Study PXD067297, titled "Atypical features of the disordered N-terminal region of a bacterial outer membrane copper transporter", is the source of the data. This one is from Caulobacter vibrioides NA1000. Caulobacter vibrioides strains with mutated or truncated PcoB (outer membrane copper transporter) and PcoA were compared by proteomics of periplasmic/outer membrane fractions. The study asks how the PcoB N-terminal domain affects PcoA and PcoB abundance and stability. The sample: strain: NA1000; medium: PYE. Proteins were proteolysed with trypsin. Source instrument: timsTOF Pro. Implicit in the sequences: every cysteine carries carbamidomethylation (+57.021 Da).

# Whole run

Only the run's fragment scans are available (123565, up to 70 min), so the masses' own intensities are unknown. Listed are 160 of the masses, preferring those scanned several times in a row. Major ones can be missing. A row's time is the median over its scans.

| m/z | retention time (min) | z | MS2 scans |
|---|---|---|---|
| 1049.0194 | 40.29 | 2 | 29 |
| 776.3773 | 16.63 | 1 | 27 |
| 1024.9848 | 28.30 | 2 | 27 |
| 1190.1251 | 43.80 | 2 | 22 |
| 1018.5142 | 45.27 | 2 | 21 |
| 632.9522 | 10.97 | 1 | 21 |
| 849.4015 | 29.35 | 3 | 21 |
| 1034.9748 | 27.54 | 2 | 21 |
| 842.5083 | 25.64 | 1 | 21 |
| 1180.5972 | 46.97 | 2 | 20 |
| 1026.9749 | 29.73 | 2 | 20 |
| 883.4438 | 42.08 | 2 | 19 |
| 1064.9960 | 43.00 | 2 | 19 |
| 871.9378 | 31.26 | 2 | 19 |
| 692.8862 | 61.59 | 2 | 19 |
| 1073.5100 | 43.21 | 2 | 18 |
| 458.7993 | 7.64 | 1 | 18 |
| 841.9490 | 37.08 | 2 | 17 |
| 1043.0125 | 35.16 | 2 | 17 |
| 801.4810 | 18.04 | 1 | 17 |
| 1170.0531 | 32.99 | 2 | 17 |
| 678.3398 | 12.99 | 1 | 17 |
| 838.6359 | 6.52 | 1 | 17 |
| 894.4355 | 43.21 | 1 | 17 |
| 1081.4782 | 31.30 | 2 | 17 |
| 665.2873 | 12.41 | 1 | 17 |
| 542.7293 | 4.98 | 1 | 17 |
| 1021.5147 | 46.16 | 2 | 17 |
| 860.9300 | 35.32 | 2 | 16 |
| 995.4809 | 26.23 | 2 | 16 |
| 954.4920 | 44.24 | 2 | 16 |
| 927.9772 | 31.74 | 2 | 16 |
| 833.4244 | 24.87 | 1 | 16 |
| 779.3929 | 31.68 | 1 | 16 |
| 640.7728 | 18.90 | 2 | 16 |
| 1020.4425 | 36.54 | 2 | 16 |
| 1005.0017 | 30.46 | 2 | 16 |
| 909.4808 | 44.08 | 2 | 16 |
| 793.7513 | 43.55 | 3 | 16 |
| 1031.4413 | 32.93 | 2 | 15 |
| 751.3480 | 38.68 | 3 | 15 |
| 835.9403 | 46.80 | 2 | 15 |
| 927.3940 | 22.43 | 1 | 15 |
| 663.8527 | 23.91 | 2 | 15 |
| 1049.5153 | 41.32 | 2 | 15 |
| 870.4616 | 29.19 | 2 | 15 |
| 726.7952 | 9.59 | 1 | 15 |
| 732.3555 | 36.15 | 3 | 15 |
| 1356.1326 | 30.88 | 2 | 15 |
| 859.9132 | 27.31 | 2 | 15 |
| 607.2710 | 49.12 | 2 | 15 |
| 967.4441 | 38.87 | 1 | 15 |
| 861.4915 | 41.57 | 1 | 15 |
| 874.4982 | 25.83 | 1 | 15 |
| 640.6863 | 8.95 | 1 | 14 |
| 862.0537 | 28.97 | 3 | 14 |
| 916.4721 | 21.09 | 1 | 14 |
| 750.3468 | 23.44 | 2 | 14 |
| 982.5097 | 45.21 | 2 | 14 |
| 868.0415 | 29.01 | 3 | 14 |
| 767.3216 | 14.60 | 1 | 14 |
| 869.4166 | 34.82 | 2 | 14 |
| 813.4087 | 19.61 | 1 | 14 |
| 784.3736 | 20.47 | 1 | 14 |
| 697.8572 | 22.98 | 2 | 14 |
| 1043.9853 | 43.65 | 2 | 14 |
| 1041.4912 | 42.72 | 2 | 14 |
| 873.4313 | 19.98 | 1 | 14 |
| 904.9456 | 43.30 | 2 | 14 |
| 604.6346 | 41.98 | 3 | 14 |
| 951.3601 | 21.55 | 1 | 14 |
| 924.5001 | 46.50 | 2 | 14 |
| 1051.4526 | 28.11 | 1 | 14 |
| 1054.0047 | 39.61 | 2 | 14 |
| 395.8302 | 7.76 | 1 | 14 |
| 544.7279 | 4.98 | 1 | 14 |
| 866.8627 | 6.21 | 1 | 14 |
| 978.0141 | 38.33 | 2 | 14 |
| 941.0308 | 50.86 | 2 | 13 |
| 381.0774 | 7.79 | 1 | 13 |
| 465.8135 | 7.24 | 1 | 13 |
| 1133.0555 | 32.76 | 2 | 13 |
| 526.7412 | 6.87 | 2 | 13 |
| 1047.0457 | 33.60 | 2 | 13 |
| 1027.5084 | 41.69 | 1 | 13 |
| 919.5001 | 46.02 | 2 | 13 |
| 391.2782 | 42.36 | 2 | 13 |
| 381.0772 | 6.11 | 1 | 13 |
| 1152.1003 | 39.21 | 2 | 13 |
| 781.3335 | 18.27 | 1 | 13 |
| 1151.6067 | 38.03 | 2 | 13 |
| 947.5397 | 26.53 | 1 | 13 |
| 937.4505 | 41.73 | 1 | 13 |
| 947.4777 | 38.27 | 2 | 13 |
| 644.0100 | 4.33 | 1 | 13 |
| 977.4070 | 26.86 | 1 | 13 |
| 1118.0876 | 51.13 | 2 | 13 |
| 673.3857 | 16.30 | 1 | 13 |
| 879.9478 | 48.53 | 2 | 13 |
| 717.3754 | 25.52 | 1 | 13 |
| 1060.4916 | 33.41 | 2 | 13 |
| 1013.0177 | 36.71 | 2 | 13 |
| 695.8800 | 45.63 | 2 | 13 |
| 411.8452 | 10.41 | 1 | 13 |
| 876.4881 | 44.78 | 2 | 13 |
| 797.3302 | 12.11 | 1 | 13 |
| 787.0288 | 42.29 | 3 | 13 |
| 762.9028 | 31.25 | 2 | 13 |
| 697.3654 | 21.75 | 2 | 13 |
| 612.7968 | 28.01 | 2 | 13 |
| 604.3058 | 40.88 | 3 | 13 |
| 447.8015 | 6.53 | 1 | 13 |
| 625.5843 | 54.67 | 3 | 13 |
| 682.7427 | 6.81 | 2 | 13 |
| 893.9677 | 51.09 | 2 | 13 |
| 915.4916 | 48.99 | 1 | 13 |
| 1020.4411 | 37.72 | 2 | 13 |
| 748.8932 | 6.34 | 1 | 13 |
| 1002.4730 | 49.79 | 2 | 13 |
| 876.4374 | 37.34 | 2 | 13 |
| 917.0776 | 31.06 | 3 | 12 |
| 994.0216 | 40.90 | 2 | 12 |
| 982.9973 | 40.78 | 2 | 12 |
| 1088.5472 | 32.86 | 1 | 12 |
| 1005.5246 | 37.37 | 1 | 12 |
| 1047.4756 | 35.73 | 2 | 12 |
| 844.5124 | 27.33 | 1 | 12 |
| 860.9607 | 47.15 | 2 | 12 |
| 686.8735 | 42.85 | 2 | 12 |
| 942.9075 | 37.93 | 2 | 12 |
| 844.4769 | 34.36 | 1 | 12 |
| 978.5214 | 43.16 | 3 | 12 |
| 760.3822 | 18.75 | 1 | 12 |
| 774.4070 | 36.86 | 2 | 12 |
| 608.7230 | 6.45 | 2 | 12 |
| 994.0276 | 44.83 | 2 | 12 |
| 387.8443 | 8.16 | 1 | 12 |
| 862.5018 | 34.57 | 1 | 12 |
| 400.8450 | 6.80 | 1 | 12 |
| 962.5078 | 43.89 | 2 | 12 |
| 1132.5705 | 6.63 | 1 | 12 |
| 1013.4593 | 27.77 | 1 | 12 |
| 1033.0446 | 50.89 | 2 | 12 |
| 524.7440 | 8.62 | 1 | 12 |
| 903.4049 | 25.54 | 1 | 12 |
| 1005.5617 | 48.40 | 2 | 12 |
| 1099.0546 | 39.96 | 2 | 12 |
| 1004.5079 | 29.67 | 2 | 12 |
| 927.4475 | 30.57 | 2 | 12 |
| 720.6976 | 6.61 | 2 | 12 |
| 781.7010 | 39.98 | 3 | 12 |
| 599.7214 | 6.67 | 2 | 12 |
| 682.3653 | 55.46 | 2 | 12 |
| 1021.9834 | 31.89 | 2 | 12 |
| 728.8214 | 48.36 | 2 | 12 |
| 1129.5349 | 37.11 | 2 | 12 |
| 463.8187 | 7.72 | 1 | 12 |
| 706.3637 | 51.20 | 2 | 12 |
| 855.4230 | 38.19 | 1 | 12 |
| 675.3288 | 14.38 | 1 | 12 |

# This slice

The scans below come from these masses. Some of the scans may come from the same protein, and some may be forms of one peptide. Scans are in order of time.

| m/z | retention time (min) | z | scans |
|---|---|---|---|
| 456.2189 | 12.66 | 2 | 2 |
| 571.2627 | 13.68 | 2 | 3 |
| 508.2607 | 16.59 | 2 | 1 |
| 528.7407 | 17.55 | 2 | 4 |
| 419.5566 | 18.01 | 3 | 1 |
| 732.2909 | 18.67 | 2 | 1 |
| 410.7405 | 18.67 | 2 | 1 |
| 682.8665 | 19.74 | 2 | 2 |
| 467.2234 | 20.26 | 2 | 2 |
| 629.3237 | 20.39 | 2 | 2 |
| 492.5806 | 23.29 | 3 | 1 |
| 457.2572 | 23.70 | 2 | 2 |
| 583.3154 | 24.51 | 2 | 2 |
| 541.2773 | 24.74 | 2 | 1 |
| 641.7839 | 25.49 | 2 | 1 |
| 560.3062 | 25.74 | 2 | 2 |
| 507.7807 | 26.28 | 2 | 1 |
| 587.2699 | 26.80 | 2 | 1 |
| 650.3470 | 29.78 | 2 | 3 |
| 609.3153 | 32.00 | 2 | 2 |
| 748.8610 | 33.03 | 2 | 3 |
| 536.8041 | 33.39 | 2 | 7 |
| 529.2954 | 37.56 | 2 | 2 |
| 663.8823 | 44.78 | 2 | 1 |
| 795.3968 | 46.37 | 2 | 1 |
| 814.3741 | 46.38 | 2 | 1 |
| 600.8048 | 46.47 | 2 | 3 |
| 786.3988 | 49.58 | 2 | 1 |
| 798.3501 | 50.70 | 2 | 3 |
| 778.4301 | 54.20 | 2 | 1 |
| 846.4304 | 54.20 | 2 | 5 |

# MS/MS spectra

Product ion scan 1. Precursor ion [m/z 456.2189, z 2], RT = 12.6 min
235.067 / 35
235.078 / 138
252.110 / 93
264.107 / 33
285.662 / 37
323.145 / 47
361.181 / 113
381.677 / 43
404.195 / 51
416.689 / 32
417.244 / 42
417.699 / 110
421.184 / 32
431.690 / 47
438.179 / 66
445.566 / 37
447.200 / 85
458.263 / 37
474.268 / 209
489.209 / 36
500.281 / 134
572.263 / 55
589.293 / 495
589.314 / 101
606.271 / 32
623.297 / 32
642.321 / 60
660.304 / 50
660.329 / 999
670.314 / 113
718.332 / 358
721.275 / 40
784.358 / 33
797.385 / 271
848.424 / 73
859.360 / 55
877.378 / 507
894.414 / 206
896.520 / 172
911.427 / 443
Labelled peaks:
ion	m/z
y3 +ADR	361.181
y4 +L	474.268
y5 +D	589.293
y6 +A	660.329
y7 +H	797.385
b2 +NH	252.110
b3 +A	323.145
b4 +D	438.179
y5-NH3	572.263
y6-H2O	642.321
b2-NH3	235.078
parent	911.427
Best match: NHADLADR 0.99
Protein: RNA polymerase-binding transcription factor DksA (dksA, B8H0C0)

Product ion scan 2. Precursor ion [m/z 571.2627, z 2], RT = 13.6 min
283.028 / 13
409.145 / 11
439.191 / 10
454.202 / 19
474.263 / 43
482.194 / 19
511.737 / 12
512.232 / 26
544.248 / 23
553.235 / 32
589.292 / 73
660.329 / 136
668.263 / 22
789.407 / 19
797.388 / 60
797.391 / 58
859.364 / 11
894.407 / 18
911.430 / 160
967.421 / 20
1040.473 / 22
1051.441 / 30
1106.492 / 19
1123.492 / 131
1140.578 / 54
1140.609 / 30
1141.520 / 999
Against scan 1, this peptide measures about 230.09 Da heavier. The peaks in common include that scan's y4, y5, y6 and y7. Moved by the same mass: that scan's b2 to 482.194 (b4 here), b3 to 553.235 (b5 here), b4 to 668.263 (b6 here).
Labelled peaks:
ion	m/z
y4	474.263
y5 +D	589.292
y6 +A	660.329
y7 +H	797.391
y8 +N	911.430
y9 +E	1040.473
b4	482.194
b5 +A	553.235
b6 +D	668.263
y8-NH3	894.407
y9-H2O^2+	511.737
y9-NH3^2+	512.232
a4	454.202
parent	1141.520
Best match: TENHADLADR 0.99
Protein: RNA polymerase-binding transcription factor DksA (dksA, B8H0C0)

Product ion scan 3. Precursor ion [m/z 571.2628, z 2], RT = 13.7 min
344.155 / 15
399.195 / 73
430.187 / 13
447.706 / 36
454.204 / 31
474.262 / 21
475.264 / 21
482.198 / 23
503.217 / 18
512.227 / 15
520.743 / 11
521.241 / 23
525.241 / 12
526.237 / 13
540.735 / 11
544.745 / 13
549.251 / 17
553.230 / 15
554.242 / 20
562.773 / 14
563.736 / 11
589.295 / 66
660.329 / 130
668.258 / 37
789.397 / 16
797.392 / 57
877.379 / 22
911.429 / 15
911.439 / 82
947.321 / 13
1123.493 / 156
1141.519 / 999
The same precursor as scan 2 and at about the same time. The peaks in common include that scan's b4, b5, b6, y4, y5, y6, y7 and y8.
Labelled peaks:
ion	m/z
y4	474.262
y5 +D	589.295
y6 +A	660.329
y7 +H	797.392
y7^2+	399.195
y8 +N	911.429
y9^2+ +E	520.743
b4	482.198
b5 +A	553.230
b6 +D	668.258
y3-NH3	344.155
y8-NH3^2+	447.706
y9-NH3^2+	512.227
a4	454.204
a5	525.241
parent	1141.519
Best match: TENHADLADR 0.99
Protein: RNA polymerase-binding transcription factor DksA (dksA, B8H0C0)

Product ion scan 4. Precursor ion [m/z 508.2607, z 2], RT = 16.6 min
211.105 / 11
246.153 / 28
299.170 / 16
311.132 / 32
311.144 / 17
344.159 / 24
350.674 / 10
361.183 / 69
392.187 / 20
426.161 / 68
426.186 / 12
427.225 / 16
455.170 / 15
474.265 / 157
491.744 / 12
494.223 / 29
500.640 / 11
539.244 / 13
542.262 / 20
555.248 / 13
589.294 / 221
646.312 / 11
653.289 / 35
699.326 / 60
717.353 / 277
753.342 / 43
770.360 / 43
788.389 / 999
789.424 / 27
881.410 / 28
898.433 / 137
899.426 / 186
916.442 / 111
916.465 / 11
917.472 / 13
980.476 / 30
Labelled peaks:
ion	m/z
y2 +AR	246.153
y3 +D	361.183
y4 +I	474.265
y5 +D	589.294
y6 +Q	717.353
y7 +A	788.389
y8 +Q	916.442
b3 +VQA	299.170
b4 +Q	427.225
b5 +D	542.262
b7 +ID	770.360
y3-NH3	344.159
y8-H2O	898.433
y8-NH3	899.426
b2-NH3	211.105
b7-NH3	753.342
Best match: VQAQDIDAR 0.99
Protein: Intermediate filament-like cell shape determinant creS (creS, A0A0H3CD98)

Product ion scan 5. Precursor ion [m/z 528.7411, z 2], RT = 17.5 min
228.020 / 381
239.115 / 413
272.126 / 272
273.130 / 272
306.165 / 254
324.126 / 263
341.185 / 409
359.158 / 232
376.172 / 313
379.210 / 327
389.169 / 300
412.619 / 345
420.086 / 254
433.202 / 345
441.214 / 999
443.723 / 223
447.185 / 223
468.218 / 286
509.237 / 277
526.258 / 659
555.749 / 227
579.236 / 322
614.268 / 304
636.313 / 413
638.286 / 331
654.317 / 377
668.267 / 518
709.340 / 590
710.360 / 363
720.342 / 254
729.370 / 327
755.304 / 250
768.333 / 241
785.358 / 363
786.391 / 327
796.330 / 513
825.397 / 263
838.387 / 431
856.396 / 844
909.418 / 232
Labelled peaks:
ion	m/z
y4	526.258
y5 +Q	654.317
y6 +M	785.358
y7 +A	856.396
b3 +AEA	272.126
b7	796.330
b8 +I	909.418
y4-NH3	509.237
y5-H2O	636.313
y6-NH3	768.333
y7-H2O	838.387
int. HQI	379.210
Best match: AEAMQHQIE 0.99
Protein: Intermediate filament-like cell shape determinant creS (creS, A0A0H3CD98)

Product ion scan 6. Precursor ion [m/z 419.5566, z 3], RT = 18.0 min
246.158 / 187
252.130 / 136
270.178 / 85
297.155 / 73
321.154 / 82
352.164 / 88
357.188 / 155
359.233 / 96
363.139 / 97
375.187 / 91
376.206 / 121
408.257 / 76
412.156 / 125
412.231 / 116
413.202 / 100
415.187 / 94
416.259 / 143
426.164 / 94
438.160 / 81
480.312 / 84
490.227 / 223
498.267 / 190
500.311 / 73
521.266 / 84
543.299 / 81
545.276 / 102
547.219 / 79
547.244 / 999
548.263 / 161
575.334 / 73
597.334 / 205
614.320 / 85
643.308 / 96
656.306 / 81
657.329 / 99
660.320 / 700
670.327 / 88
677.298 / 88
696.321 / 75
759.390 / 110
Labelled peaks:
ion	m/z
y2 +AR	246.158
y4 +DE	490.227
y5 +G	547.244
y6 +L	660.320
y7 +V	759.390
y10^2+ +KPT	543.299
b5	498.267
b6 +V	597.334
y3-H2O	357.188
y6-NH3	643.308
int. VLG	270.178
Best match: NGKPTVLGDEAR 0.99
Protein: Intermediate filament-like cell shape determinant creS (creS, A0A0H3CD98)

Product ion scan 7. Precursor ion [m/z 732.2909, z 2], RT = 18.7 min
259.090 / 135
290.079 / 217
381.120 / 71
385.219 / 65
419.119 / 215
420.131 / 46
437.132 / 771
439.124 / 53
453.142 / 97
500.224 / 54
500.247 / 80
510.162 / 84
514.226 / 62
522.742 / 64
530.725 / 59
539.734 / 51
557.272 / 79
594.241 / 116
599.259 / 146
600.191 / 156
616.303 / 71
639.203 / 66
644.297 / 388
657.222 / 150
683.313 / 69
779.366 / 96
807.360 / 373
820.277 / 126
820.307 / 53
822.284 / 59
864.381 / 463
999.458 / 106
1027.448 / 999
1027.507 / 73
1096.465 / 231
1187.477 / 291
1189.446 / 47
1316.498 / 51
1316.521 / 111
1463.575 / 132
Labelled peaks:
ion	m/z
y3 +CEE	437.132
y4 +Y	600.191
y5 +G	657.222
y6 +Y	820.277
b3 +RVE	385.219
b4 +D	500.247
b5 +G	557.272
b6 +S	644.297
b7 +Y	807.360
b8 +G	864.381
b9 +Y	1027.448
b9^2+	514.226
b10 +C	1187.477
b10^2+	594.241
b11 +E	1316.521
y2-H2O	259.090
y3-H2O	419.119
y5-H2O	639.203
a6	616.303
a7	779.366
parent	1463.575
int. CE	290.079
int. GYC	381.120
int. YCE	453.142
int. GYCE	510.162
Best match: RVEDGSYGYCEE 0.99
Protein: RNA polymerase-binding transcription factor DksA (dksA, B8H0C0)

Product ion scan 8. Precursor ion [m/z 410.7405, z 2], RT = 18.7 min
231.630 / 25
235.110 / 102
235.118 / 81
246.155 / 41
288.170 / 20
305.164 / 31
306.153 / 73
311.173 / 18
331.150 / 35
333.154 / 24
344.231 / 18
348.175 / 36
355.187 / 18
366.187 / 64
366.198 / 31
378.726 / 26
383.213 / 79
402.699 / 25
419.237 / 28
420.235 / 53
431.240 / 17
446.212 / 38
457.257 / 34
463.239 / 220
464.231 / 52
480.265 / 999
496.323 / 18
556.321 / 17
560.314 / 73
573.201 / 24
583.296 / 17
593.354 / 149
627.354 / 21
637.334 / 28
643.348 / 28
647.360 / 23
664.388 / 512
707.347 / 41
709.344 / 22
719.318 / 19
Labelled peaks:
ion	m/z
y2 +AR	246.155
y3 +H	383.213
y4 +P	480.265
y5 +I	593.354
y6 +A	664.388
b6^2+	288.170
y3-NH3	366.187
y4-NH3	463.239
y6-NH3	647.360
int. PH	235.118
int. PHA	306.153
int. AIPH	419.237
Best match: GVAIPHAR 0.99
Protein: Nitrogen regulatory IIA protein (CCNA_03710, A0A0H3CDT8)

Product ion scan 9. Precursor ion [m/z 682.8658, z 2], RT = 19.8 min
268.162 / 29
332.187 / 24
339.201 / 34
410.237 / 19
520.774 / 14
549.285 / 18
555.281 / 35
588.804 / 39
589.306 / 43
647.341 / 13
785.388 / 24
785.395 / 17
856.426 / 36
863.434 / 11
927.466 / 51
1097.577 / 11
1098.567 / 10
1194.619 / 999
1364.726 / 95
Labelled peaks:
ion	m/z
y4	332.187
y8	785.388
y9 +A	856.426
y10 +A	927.466
y11^2+ +L	520.774
y12 +G	1097.577
y12^2+	549.285
y13 +P	1194.619
y14^2+ +V	647.341
b3 +AVP	268.162
y13-H2O^2+	588.804
y13-NH3^2+	589.306
parent	1364.726
int. PGLA	339.201
int. PGLAA	410.237
Best match: AVPGLAATQHSGAGK 0.99
Protein: TonB-dependent receptor (CCNA_01203, A0A0H3C6R8)

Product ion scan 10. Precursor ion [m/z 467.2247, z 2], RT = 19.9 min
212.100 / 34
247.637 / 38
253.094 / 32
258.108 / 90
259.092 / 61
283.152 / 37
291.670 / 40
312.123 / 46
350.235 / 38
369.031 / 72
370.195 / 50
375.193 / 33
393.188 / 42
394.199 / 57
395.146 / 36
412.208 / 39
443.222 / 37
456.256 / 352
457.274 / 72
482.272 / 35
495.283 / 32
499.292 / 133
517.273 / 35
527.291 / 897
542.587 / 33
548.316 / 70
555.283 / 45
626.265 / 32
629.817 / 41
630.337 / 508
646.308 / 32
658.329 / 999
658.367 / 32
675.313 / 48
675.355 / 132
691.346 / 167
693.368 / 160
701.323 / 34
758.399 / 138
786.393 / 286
Labelled peaks:
ion	m/z
b4	456.256
b5 +A	527.291
b6 +M	658.329
b7 +Q	786.393
y2-H2O	258.108
y2-NH3	259.092
a6	630.337
a7	758.399
Best match: ARLDAMQE 0.95
Protein: Intermediate filament-like cell shape determinant creS (creS, A0A0H3CD98)

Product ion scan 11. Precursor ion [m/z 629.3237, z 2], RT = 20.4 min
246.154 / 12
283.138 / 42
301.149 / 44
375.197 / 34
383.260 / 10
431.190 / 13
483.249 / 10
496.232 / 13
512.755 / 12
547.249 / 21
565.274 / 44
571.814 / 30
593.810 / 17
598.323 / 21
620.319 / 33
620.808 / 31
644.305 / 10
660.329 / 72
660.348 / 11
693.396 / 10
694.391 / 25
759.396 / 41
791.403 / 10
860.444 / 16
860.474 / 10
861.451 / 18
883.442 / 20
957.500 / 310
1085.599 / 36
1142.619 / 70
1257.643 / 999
Relative to scan 6, the neutral mass is about 0.98 Da heavier. Recurring here: scan 6's y2, y5, y6 and y7. Shifted by that mass: that scan's b6 to 598.323.
Labelled peaks:
ion	m/z
y2 +AR	246.154
y3 +E	375.197
y5 +GD	547.249
y6 +L	660.329
y7 +V	759.396
y8 +T	860.444
y9 +P	957.500
y10 +K	1085.599
y11 +G	1142.619
y11^2+	571.814
b3 +N(deam)GK	301.149
b6 +PTV	598.323
b9 +LGD	883.442
b3-H2O	283.138
b7-H2O	693.396
parent-H2O^2+	620.319
parent-NH3^2+	620.808
parent	1257.643
Best match: N(deam)GKPTVLGDEAR 0.99
Protein: Intermediate filament-like cell shape determinant creS (creS, A0A0H3CD98)

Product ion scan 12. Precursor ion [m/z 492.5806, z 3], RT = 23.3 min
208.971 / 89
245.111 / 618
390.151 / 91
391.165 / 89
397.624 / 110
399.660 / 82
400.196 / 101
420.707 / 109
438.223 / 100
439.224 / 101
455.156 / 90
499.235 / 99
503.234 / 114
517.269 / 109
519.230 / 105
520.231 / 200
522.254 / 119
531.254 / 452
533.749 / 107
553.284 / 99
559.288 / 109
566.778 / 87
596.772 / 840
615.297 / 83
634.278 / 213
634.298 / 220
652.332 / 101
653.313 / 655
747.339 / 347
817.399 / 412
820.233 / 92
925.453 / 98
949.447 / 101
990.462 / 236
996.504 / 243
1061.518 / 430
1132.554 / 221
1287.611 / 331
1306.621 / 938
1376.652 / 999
Labelled peaks:
ion	m/z
y2 +PE	245.111
y4 +HH	519.230
y6 +LD	747.339
y7^2+ +K	438.223
y8 +D	990.462
y9^2+ +A	531.254
y10^2+ +M	596.772
y11^2+ +L	653.313
y12 +A	1376.652
y9-H2O^2+	522.254
y11-H2O	1287.611
int. DHH	390.151
int. LDHH	503.234
Best match: VALMADKLDHHPE 0.99
Protein: Putative pterin-4-alpha-carbinolamine dehydratase (CCNA_00245, B8GYB5)

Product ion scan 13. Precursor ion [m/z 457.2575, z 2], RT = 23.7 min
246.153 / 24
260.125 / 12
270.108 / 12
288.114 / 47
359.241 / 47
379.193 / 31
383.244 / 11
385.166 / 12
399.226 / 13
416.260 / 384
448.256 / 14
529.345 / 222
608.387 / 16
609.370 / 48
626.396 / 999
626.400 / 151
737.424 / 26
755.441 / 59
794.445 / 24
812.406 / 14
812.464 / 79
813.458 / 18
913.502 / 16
Labelled peaks:
ion	m/z
y2 +AR	246.153
y3 +L	359.241
y4 +G	416.260
y5 +I	529.345
y6 +P	626.400
y7 +E	755.441
y8 +G	812.464
b3 +TGE	288.114
b4 +P	385.166
y6-NH3	609.370
y7-H2O	737.424
y8-H2O	794.445
b3-H2O	270.108
a3	260.125
parent-H2O^2+	448.256
Best match: TGEPIGLAR 0.99
Protein: RNA polymerase-binding transcription factor DksA (dksA, B8H0C0)

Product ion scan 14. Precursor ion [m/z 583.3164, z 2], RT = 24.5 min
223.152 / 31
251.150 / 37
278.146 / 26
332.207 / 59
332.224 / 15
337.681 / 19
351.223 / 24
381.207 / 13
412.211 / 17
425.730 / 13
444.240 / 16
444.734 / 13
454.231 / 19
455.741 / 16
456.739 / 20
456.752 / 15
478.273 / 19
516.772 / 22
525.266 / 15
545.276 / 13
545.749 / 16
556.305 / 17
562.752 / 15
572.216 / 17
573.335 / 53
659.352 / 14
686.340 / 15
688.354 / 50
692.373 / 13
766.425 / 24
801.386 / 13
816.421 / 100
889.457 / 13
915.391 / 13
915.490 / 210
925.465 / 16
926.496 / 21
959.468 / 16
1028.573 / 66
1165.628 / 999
Labelled peaks:
ion	m/z
y5	573.335
y7 +QD	816.421
y8 +V	915.490
y9 +L	1028.573
b2 +HL	251.150
b4 +VQ	478.273
b6 +DV	692.373
y5-NH3	556.305
b3-H2O	332.207
b6-H2O^2+	337.681
parent	1165.628
Best match: HLVQDVEGLR 0.99
Protein: Intermediate filament-like cell shape determinant creS (creS, A0A0H3CD98)

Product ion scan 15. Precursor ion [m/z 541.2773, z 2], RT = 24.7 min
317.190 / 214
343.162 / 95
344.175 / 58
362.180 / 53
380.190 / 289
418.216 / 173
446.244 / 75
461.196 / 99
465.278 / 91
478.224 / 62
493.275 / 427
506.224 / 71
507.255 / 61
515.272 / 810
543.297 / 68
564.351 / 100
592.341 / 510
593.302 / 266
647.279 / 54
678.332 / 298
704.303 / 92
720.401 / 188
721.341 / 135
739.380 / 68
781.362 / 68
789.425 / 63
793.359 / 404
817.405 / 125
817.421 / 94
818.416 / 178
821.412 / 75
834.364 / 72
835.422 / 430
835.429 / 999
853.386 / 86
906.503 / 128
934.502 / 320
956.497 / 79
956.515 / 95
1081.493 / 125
Labelled peaks:
ion	m/z
b3 +IEH	380.190
b4 +L	493.275
b5 +V	592.341
b6 +Q	720.401
b7 +D	835.429
b7^2+	418.216
b8 +V	934.502
y7-H2O	821.412
b3-H2O	362.180
b7-H2O	817.421
a4	465.278
a5	564.351
a8	906.503
int. VQD	343.162
Best match: IEHLVQDVE 0.99
Protein: Intermediate filament-like cell shape determinant creS (creS, A0A0H3CD98)

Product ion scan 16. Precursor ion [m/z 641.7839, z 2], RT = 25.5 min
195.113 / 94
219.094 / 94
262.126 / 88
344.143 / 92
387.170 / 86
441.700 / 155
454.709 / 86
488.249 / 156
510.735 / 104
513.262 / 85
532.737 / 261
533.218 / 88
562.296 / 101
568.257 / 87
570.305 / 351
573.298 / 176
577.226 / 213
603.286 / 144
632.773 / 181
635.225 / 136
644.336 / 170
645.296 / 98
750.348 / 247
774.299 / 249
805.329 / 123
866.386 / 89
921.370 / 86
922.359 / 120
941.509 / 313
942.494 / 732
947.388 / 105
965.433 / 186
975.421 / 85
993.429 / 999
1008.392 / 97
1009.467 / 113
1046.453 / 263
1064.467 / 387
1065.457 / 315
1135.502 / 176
Labelled peaks:
ion	m/z
y2 +AE	219.094
y5 +DQA	533.218
b4	488.249
b5 +D	603.286
b6 +F	750.348
b8 +DQ	993.429
b9 +A	1064.467
b9^2+	532.737
b10 +A	1135.502
b10^2+	568.257
b8-H2O	975.421
b9-H2O	1046.453
a8	965.433
parent-H2O^2+	632.773
int. VED	344.143
Best match: MKVEDFDQAAE 0.99
Protein: TetR-family transcriptional regulator (CCNA_03832, A0A0H3CE71)

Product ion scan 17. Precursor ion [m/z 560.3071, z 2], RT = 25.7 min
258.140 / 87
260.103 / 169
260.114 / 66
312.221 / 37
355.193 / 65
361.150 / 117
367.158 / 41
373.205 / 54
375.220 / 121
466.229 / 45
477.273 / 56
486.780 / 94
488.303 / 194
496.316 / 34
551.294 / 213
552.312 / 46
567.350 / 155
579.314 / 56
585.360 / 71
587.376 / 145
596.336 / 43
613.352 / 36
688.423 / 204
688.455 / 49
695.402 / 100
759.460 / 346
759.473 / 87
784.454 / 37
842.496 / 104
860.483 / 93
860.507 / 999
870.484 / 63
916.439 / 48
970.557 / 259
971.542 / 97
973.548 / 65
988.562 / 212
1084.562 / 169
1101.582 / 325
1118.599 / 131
Labelled peaks:
ion	m/z
y3 +VEK	375.220
y4 +L	488.303
y5 +V	587.376
y6 +T	688.423
y7 +A	759.460
y8 +T	860.507
y9 +Q	988.562
b2 +MQ	260.103
b3 +T	361.150
y2-H2O	258.140
y8-H2O	842.496
y9-H2O	970.557
y9-NH3	971.542
parent-H2O^2+	551.294
int. TATV	373.205
Best match: MQTATVLVEK 0.99
Protein: RNA polymerase-binding transcription factor DksA (dksA, B8H0C0)

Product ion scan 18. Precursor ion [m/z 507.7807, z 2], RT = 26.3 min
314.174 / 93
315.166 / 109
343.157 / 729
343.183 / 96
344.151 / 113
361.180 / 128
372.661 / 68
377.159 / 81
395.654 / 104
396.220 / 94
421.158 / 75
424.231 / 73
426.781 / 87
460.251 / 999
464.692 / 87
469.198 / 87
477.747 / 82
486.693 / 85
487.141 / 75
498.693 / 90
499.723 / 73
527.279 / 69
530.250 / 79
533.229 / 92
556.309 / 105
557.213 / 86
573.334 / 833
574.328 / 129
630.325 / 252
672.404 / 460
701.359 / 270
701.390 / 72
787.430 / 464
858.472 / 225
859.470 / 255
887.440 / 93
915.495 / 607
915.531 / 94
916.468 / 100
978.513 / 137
Labelled peaks:
ion	m/z
y3 +ADR	361.180
y4 +V	460.251
y5 +L	573.334
y6 +V	672.404
y7 +D	787.430
y8 +A	858.472
y9 +G	915.495
b4	343.157
y3-NH3	344.151
y5-NH3	556.309
a4	315.166
Best match: VGADVLVADR 0.99
Protein: GntR-family transcriptional regulator (CCNA_03244, A0A0H3CBW0)

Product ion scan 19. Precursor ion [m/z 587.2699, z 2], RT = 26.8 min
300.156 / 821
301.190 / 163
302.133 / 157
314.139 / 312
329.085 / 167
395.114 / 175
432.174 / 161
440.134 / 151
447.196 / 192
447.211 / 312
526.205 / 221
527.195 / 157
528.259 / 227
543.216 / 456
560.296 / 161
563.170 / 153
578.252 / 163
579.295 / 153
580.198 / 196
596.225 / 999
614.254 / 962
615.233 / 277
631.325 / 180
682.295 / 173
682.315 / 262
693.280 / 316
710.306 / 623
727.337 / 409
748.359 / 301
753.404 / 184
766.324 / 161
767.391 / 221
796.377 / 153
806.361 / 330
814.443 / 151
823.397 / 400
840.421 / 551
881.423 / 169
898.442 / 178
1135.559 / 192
Labelled peaks:
ion	m/z
y4	447.211
y5 +L	560.296
y6 +A	631.325
b5	543.216
b6 +A	614.254
b7 +L	727.337
b8 +L	840.421
b7-NH3	710.306
b8-NH3	823.397
int. LGE	300.156
Best match: ANQDNALLGEE 0.70; anything else 0.30
Protein: Intermediate filament-like cell shape determinant creS (creS, A0A0H3CD98), if the peptide is right

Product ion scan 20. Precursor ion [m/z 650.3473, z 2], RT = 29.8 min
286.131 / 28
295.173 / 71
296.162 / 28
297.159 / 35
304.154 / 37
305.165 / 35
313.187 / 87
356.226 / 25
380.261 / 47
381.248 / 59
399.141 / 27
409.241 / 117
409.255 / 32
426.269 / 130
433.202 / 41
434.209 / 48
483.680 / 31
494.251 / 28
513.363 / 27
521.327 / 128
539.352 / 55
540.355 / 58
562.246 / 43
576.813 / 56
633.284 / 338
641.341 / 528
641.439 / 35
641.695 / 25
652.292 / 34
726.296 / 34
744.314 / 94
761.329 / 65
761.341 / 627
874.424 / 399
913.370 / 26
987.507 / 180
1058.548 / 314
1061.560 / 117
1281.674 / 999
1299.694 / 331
Labelled peaks:
ion	m/z
y3 +ERE	433.202
y4 +E	562.246
y5 +A	633.284
y6 +Q	761.341
y7 +I	874.424
y8 +L	987.507
y8^2+	494.251
y9 +A	1058.548
b3 +QIA	313.187
b4 +L	426.269
b5 +I	539.352
b10^2+	576.813
y6-NH3	744.314
b3-H2O	295.173
b3-NH3	296.162
b4-NH3	409.241
parent-H2O^2+	641.341
parent	1299.694
Best match: QIALIQAEERE 0.99
Protein: Intermediate filament-like cell shape determinant creS (creS, A0A0H3CD98)

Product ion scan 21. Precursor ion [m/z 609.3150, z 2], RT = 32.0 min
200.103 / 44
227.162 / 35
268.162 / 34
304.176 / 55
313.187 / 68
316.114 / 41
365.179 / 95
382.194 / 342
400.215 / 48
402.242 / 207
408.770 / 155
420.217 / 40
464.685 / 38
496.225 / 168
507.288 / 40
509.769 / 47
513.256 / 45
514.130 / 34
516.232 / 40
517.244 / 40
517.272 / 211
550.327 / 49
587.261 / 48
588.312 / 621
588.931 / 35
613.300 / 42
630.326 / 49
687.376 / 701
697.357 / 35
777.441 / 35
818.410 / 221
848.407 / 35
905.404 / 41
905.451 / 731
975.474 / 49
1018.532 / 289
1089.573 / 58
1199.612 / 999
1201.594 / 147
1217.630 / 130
Labelled peaks:
ion	m/z
y4	402.242
y5 +D	517.272
y6 +A	588.312
y7 +V	687.376
y8 +M	818.410
y9 +S	905.451
y10 +L	1018.532
y10^2+	509.769
y11 +A	1089.573
b2 +QA	200.103
b3 +L	313.187
b4 +S	400.215
b6 +MV	630.326
b5-H2O	513.256
b6-NH3	613.300
parent	1217.630
Best match: QALSMVADVAGR 0.99
Protein: Nitrogen regulatory IIA protein (CCNA_03710, A0A0H3CDT8)

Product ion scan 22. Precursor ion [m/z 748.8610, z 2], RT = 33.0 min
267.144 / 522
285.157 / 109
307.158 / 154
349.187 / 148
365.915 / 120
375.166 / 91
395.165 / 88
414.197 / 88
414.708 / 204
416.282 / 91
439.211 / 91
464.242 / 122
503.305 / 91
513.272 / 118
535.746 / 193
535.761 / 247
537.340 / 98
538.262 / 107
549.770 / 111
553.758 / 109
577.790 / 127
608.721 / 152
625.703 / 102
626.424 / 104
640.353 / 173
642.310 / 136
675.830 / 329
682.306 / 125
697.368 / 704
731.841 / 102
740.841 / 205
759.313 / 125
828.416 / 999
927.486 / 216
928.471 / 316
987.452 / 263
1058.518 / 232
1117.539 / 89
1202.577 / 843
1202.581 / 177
Labelled peaks:
ion	m/z
y5	640.353
y6 +G	697.368
y6^2+	349.187
y7 +M	828.416
y7^2+	414.708
y8 +V	927.486
y8^2+	464.242
y9 +M	1058.518
y11 +SG	1202.577
y10-NH3^2+	549.770
a2	267.144
int. SGMV	375.166
Best match: FFSGMVMGHSQLR 0.99
Protein: TetR-family transcriptional regulator (CCNA_03832, A0A0H3CE71)

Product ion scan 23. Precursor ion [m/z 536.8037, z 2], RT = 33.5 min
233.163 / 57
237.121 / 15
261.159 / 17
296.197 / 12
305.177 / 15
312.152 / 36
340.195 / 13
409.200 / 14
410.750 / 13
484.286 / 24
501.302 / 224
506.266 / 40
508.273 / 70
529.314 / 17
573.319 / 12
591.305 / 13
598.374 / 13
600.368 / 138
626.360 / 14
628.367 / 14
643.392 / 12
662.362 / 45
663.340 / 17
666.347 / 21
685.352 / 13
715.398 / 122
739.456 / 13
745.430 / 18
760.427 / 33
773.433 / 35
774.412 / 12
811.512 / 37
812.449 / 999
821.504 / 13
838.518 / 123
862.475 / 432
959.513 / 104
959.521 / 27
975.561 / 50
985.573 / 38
Labelled peaks:
ion	m/z
y3 +TGK	305.177
y5 +PV	501.302
y6 +V	600.368
y7 +D	715.398
y8 +P	812.449
y9 +F	959.521
b2 +IF	261.159
b3-H2O	340.195
a2	233.163
int. VPV	296.197
int. PDV	312.152
int. PDVPV	508.273
Best match: IFPDVPVTGK 0.99
Protein: Large ribosomal subunit protein uL16 (rplP, B8H4E1)

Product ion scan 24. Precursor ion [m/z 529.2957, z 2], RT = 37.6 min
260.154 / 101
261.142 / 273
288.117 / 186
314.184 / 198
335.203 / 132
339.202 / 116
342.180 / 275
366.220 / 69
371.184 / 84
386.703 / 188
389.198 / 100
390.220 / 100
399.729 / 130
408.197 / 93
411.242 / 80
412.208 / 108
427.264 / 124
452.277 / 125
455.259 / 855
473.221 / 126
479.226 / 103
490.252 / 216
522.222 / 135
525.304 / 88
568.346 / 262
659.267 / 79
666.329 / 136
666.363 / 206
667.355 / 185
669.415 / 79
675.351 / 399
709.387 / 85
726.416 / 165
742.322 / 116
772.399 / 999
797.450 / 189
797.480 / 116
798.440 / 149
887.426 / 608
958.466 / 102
Labelled peaks:
ion	m/z
y2 +LE	261.142
y3 +Q	389.198
y4 +T	490.252
b6	455.259
b7 +I	568.346
b9 +TQ	797.450
y4-NH3	473.221
y8-H2O	798.440
b5-H2O	366.220
a6	427.264
Best match: IGAAAAITQLE 0.70; anything else 0.30
Protein: Putative pterin-4-alpha-carbinolamine dehydratase (CCNA_00245, B8GYB5), if the peptide is right

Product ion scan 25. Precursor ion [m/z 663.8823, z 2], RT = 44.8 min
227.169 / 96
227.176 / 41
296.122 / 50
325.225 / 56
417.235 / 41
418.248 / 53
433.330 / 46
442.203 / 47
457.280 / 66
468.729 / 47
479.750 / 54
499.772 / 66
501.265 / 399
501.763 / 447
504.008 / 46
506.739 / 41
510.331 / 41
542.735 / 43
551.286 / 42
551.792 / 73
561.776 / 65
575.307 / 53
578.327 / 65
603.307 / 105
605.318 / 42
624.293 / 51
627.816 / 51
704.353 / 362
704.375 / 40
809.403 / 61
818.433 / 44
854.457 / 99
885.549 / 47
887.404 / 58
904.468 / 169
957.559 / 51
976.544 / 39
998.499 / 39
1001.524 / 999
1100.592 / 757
Labelled peaks:
ion	m/z
y5	603.307
y6 +T	704.353
y8 +SL	904.468
y9 +P	1001.524
y9^2+	501.265
y10 +V	1100.592
b2 +LL	227.176
b5 +VPS	510.331
y9^2+ isotope	501.763
Best match: LLVPSLTADRLE 0.99
Protein: GntR-family transcriptional regulator (CCNA_03244, A0A0H3CBW0)

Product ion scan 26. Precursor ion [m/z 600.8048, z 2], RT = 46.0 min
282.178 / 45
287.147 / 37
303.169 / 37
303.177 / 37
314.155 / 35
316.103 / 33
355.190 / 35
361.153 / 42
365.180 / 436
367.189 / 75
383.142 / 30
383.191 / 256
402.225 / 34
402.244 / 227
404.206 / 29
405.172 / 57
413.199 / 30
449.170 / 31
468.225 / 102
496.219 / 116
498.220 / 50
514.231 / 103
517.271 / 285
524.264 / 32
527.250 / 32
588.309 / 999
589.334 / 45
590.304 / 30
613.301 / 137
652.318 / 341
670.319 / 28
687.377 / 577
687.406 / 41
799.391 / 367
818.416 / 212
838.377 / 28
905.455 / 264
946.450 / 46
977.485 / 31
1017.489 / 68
Against scan 21, the neutral mass is about 17.02 Da lighter. The peaks in common include scan 21's y4, y5, y6, y7, y8 and y9. Moved by the same mass: scan 21's b4 to 383.191, b6 to 613.301.
Labelled peaks:
ion	m/z
y3 +AGR	303.177
y4 +V	402.244
y5 +D	517.271
y6 +A	588.309
y7 +V	687.377
y8 +M	818.416
y9 +S	905.455
b4	383.191
b5 +M	514.231
b6 +V	613.301
b4-H2O	365.180
b5-H2O	496.219
Best match: (pyro)-QALSMVADVAGR 0.99
Protein: Nitrogen regulatory IIA protein (CCNA_03710, A0A0H3CDT8)

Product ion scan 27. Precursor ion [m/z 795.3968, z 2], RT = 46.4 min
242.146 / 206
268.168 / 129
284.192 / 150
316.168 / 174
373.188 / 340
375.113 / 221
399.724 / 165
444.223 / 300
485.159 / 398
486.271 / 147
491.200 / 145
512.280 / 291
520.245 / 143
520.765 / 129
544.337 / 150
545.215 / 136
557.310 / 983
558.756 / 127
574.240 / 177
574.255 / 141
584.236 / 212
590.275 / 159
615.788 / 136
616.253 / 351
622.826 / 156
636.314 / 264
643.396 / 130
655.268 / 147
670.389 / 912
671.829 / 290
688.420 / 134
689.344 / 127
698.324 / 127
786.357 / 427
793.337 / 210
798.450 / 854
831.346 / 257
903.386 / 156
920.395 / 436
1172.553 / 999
Labelled peaks:
ion	m/z
y7	590.275
y11	920.395
b2 +LQ	242.146
b3 +M	373.188
b4 +A	444.223
b5 +L	557.310
b6 +L	670.389
b8 +GA	798.450
b12	1172.553
int. MAL	316.168
int. SDGD	375.113
Best match: LQMALLGASDGDVAASA 0.99
Protein: Intermediate filament-like cell shape determinant creS (creS, A0A0H3CD98)

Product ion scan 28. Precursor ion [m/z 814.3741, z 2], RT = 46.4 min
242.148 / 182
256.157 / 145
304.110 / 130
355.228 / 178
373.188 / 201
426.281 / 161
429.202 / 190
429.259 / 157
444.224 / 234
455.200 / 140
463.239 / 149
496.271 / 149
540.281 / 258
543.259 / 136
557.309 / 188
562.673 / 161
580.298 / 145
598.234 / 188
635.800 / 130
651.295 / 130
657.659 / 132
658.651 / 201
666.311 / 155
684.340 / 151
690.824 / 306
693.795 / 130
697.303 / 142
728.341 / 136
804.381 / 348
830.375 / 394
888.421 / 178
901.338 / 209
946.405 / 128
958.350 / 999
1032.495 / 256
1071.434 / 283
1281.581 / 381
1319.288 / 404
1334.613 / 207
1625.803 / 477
Labelled peaks:
ion	m/z
y10	901.338
y11 +G	958.350
y12 +L	1071.434
b2 +LQ	242.148
b3 +M	373.188
b4 +A	444.224
b5 +L	557.309
b5-NH3	540.281
Best match: LQMALLGASDGDVAASA, carrying a potassium ion in place of a proton (+37.956 Da) at an undetermined site 0.40; anything else 0.60
Protein: Intermediate filament-like cell shape determinant creS (creS, A0A0H3CD98), if the peptide is right

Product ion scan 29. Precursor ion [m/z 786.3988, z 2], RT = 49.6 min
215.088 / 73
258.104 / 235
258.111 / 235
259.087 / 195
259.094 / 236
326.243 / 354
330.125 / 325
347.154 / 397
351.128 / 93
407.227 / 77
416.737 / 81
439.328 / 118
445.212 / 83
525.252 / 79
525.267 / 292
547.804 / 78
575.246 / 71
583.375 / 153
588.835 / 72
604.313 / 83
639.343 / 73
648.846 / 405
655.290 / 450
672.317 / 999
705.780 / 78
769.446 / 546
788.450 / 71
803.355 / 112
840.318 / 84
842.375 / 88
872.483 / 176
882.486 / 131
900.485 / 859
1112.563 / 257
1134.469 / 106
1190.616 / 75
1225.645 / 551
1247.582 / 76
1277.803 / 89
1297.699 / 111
Labelled peaks:
ion	m/z
y3 +AQE	347.154
y6 +PDI	672.317
y7 +M	803.355
b3 +VII	326.243
b4 +L	439.328
b6 +GS	583.375
b8 +GE	769.446
b9 +M	900.485
b11 +PD	1112.563
b12 +I	1225.645
y2-H2O	258.111
y2-NH3	259.094
y3-NH3	330.125
y6-NH3	655.290
a9	872.483
int. PDIAQ	525.267
Best match: VIILGSGEMPDIAQE 0.99
Protein: TetR-family transcriptional regulator (CCNA_03832, A0A0H3CE71)

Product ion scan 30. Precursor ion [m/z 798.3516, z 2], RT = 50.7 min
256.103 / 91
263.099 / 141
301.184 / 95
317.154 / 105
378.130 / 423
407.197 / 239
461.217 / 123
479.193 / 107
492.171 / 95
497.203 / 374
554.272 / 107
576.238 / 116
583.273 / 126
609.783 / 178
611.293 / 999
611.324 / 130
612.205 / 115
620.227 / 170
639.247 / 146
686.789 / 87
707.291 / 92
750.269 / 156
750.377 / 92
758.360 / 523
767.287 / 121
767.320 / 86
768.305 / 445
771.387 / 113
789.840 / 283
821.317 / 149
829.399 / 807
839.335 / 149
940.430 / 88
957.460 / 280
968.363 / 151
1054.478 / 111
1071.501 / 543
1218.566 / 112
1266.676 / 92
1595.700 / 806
Labelled peaks:
ion	m/z
y3 +MTR	407.197
y4 +F	554.272
y5 +G	611.293
y6 +F	758.360
y7 +A	829.399
y8 +Q	957.460
y9 +N	1071.501
y10 +F	1218.566
y10^2+	609.783
b2 +FD	263.099
b3 +D	378.130
b5 +FN	639.247
b6 +Q	767.287
y8-NH3	940.430
y9-NH3	1054.478
b6-NH3	750.269
b7-NH3	821.317
b8-NH3	968.363
parent-NH3^2+	789.840
int. DDFN	492.171
Best match: FDDFNQAFGFMTR 0.99
Protein: Putative pterin-4-alpha-carbinolamine dehydratase (CCNA_00245, B8GYB5)

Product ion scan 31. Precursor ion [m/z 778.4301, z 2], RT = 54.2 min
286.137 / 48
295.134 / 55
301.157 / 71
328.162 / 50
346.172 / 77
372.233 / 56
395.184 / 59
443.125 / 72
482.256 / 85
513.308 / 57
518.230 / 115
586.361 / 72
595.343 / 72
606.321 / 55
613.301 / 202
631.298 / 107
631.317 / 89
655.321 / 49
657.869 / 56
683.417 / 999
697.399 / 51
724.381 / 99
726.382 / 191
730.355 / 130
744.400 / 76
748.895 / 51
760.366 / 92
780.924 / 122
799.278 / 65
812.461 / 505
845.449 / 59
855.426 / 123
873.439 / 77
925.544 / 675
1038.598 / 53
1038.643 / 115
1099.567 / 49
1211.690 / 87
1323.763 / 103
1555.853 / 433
Labelled peaks:
ion	m/z
y6	586.361
y7 +P	683.417
y8 +E	812.461
y9 +L	925.544
y10 +L	1038.643
y13 +IGD	1323.763
b5	518.230
b6 +L	631.317
b7 +L	744.400
b8 +E	873.439
b6-H2O	613.301
b7-H2O	726.382
b8-H2O	855.426
a8	845.449
parent	1555.853
int. IGD	286.137
Best match: MTIGDLLEPGAVALR 0.90
Protein: Nitrogen regulatory IIA protein (CCNA_03710, A0A0H3CDT8)

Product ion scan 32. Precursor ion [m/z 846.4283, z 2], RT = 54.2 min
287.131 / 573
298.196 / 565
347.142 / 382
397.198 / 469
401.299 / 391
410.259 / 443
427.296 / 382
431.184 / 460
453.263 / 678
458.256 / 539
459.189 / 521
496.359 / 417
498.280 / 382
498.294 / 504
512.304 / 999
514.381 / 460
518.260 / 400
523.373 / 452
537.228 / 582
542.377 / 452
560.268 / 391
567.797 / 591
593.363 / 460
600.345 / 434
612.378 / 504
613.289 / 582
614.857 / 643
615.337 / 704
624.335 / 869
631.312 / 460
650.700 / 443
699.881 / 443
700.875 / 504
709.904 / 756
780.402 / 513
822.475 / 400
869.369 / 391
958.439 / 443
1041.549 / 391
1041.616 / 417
Labelled peaks: -
Best match: unassigned

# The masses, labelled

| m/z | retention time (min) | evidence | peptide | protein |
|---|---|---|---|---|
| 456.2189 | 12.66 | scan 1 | NHADLADR | dksA |
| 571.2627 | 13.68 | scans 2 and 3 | TENHADLADR | dksA |
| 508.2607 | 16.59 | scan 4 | VQAQDIDAR | creS |
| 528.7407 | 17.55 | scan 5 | AEAMQHQIE | creS |
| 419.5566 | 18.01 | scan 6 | NGKPTVLGDEAR | creS |
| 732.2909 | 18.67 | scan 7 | RVEDGSYGYCEE | dksA |
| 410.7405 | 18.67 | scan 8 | GVAIPHAR | Nitrogen regulatory IIA protein (A0A0H3CDT8) |
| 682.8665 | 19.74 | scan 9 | AVPGLAATQHSGAGK | TonB-dependent receptor (A0A0H3C6R8) |
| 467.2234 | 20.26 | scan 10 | ARLDAMQE | creS |
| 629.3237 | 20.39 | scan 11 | N(deam)GKPTVLGDEAR | creS |
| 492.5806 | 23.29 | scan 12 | VALMADKLDHHPE | CCNA_00245 |
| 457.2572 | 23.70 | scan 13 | TGEPIGLAR | dksA |
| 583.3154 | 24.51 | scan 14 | HLVQDVEGLR | creS |
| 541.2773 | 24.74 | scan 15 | IEHLVQDVE | creS |
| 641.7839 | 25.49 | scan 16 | MKVEDFDQAAE | TetR-family transcriptional regulator (A0A0H3CE71) |
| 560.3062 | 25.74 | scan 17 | MQTATVLVEK | dksA |
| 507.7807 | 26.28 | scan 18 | VGADVLVADR | GntR-family transcriptional regulator (A0A0H3CBW0) |
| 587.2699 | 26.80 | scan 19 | ANQDNALLGEE (uncertain) | creS, if the peptide is right |
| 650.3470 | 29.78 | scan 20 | QIALIQAEERE | creS |
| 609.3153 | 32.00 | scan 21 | QALSMVADVAGR | Nitrogen regulatory IIA protein (A0A0H3CDT8) |
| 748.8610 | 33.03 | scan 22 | FFSGMVMGHSQLR | TetR-family transcriptional regulator (A0A0H3CE71) |
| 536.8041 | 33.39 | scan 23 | IFPDVPVTGK | rplP |
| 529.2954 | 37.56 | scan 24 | IGAAAAITQLE (uncertain) | CCNA_00245, if the peptide is right |
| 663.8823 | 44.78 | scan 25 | LLVPSLTADRLE | GntR-family transcriptional regulator (A0A0H3CBW0) |
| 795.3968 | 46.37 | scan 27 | LQMALLGASDGDVAASA | creS |
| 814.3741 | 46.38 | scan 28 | LQMALLGASDGDVAASA with a potassium ion in place of a proton (+37.956 Da); the site is not settled (only a guess) | creS, if the peptide is right |
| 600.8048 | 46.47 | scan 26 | (pyro)-QALSMVADVAGR | Nitrogen regulatory IIA protein (A0A0H3CDT8) |
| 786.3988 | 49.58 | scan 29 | VIILGSGEMPDIAQE | TetR-family transcriptional regulator (A0A0H3CE71) |
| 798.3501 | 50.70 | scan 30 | FDDFNQAFGFMTR | CCNA_00245 |
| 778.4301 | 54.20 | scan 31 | MTIGDLLEPGAVALR | Nitrogen regulatory IIA protein (A0A0H3CDT8) |
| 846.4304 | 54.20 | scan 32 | unknown | - |

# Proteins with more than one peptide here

- Scans 1, 2, 3, 7, 13 and 17: 5 peptides of RNA polymerase-binding transcription factor DksA (dksA, B8H0C0). These scans cover residues 1-10, 56-65 and 95-115 of its 142 residues.
- Scans 4, 5, 6, 10, 11, 14, 15, 20 and 27: 8 peptides of Intermediate filament-like cell shape determinant creS (creS, A0A0H3CD98). These scans cover residues 13-33, 100-110, 171-191, 390-397 and 441-457 of its 457 residues. Scans 19 and 28 may belong here too.
- Scans 8, 21, 26 and 31: 3 peptides of Nitrogen regulatory IIA protein (CCNA_03710, A0A0H3CDT8). These scans cover residues 27-41, 49-60 and 87-94 of its 180 residues.
- Scans 12 and 30: 2 peptides of Putative pterin-4-alpha-carbinolamine dehydratase (CCNA_00245, B8GYB5). These scans cover residues 34-59 of its 94 residues. Scan 24 may belong here too.
- Scans 16, 22 and 29: 3 peptides of TetR-family transcriptional regulator (CCNA_03832, A0A0H3CE71). These scans cover residues 108-122 and 148-171 of its 202 residues.
- Scans 18 and 25: 2 peptides of GntR-family transcriptional regulator (CCNA_03244, A0A0H3CBW0). These scans cover residues 74-85 and 175-184 of its 223 residues.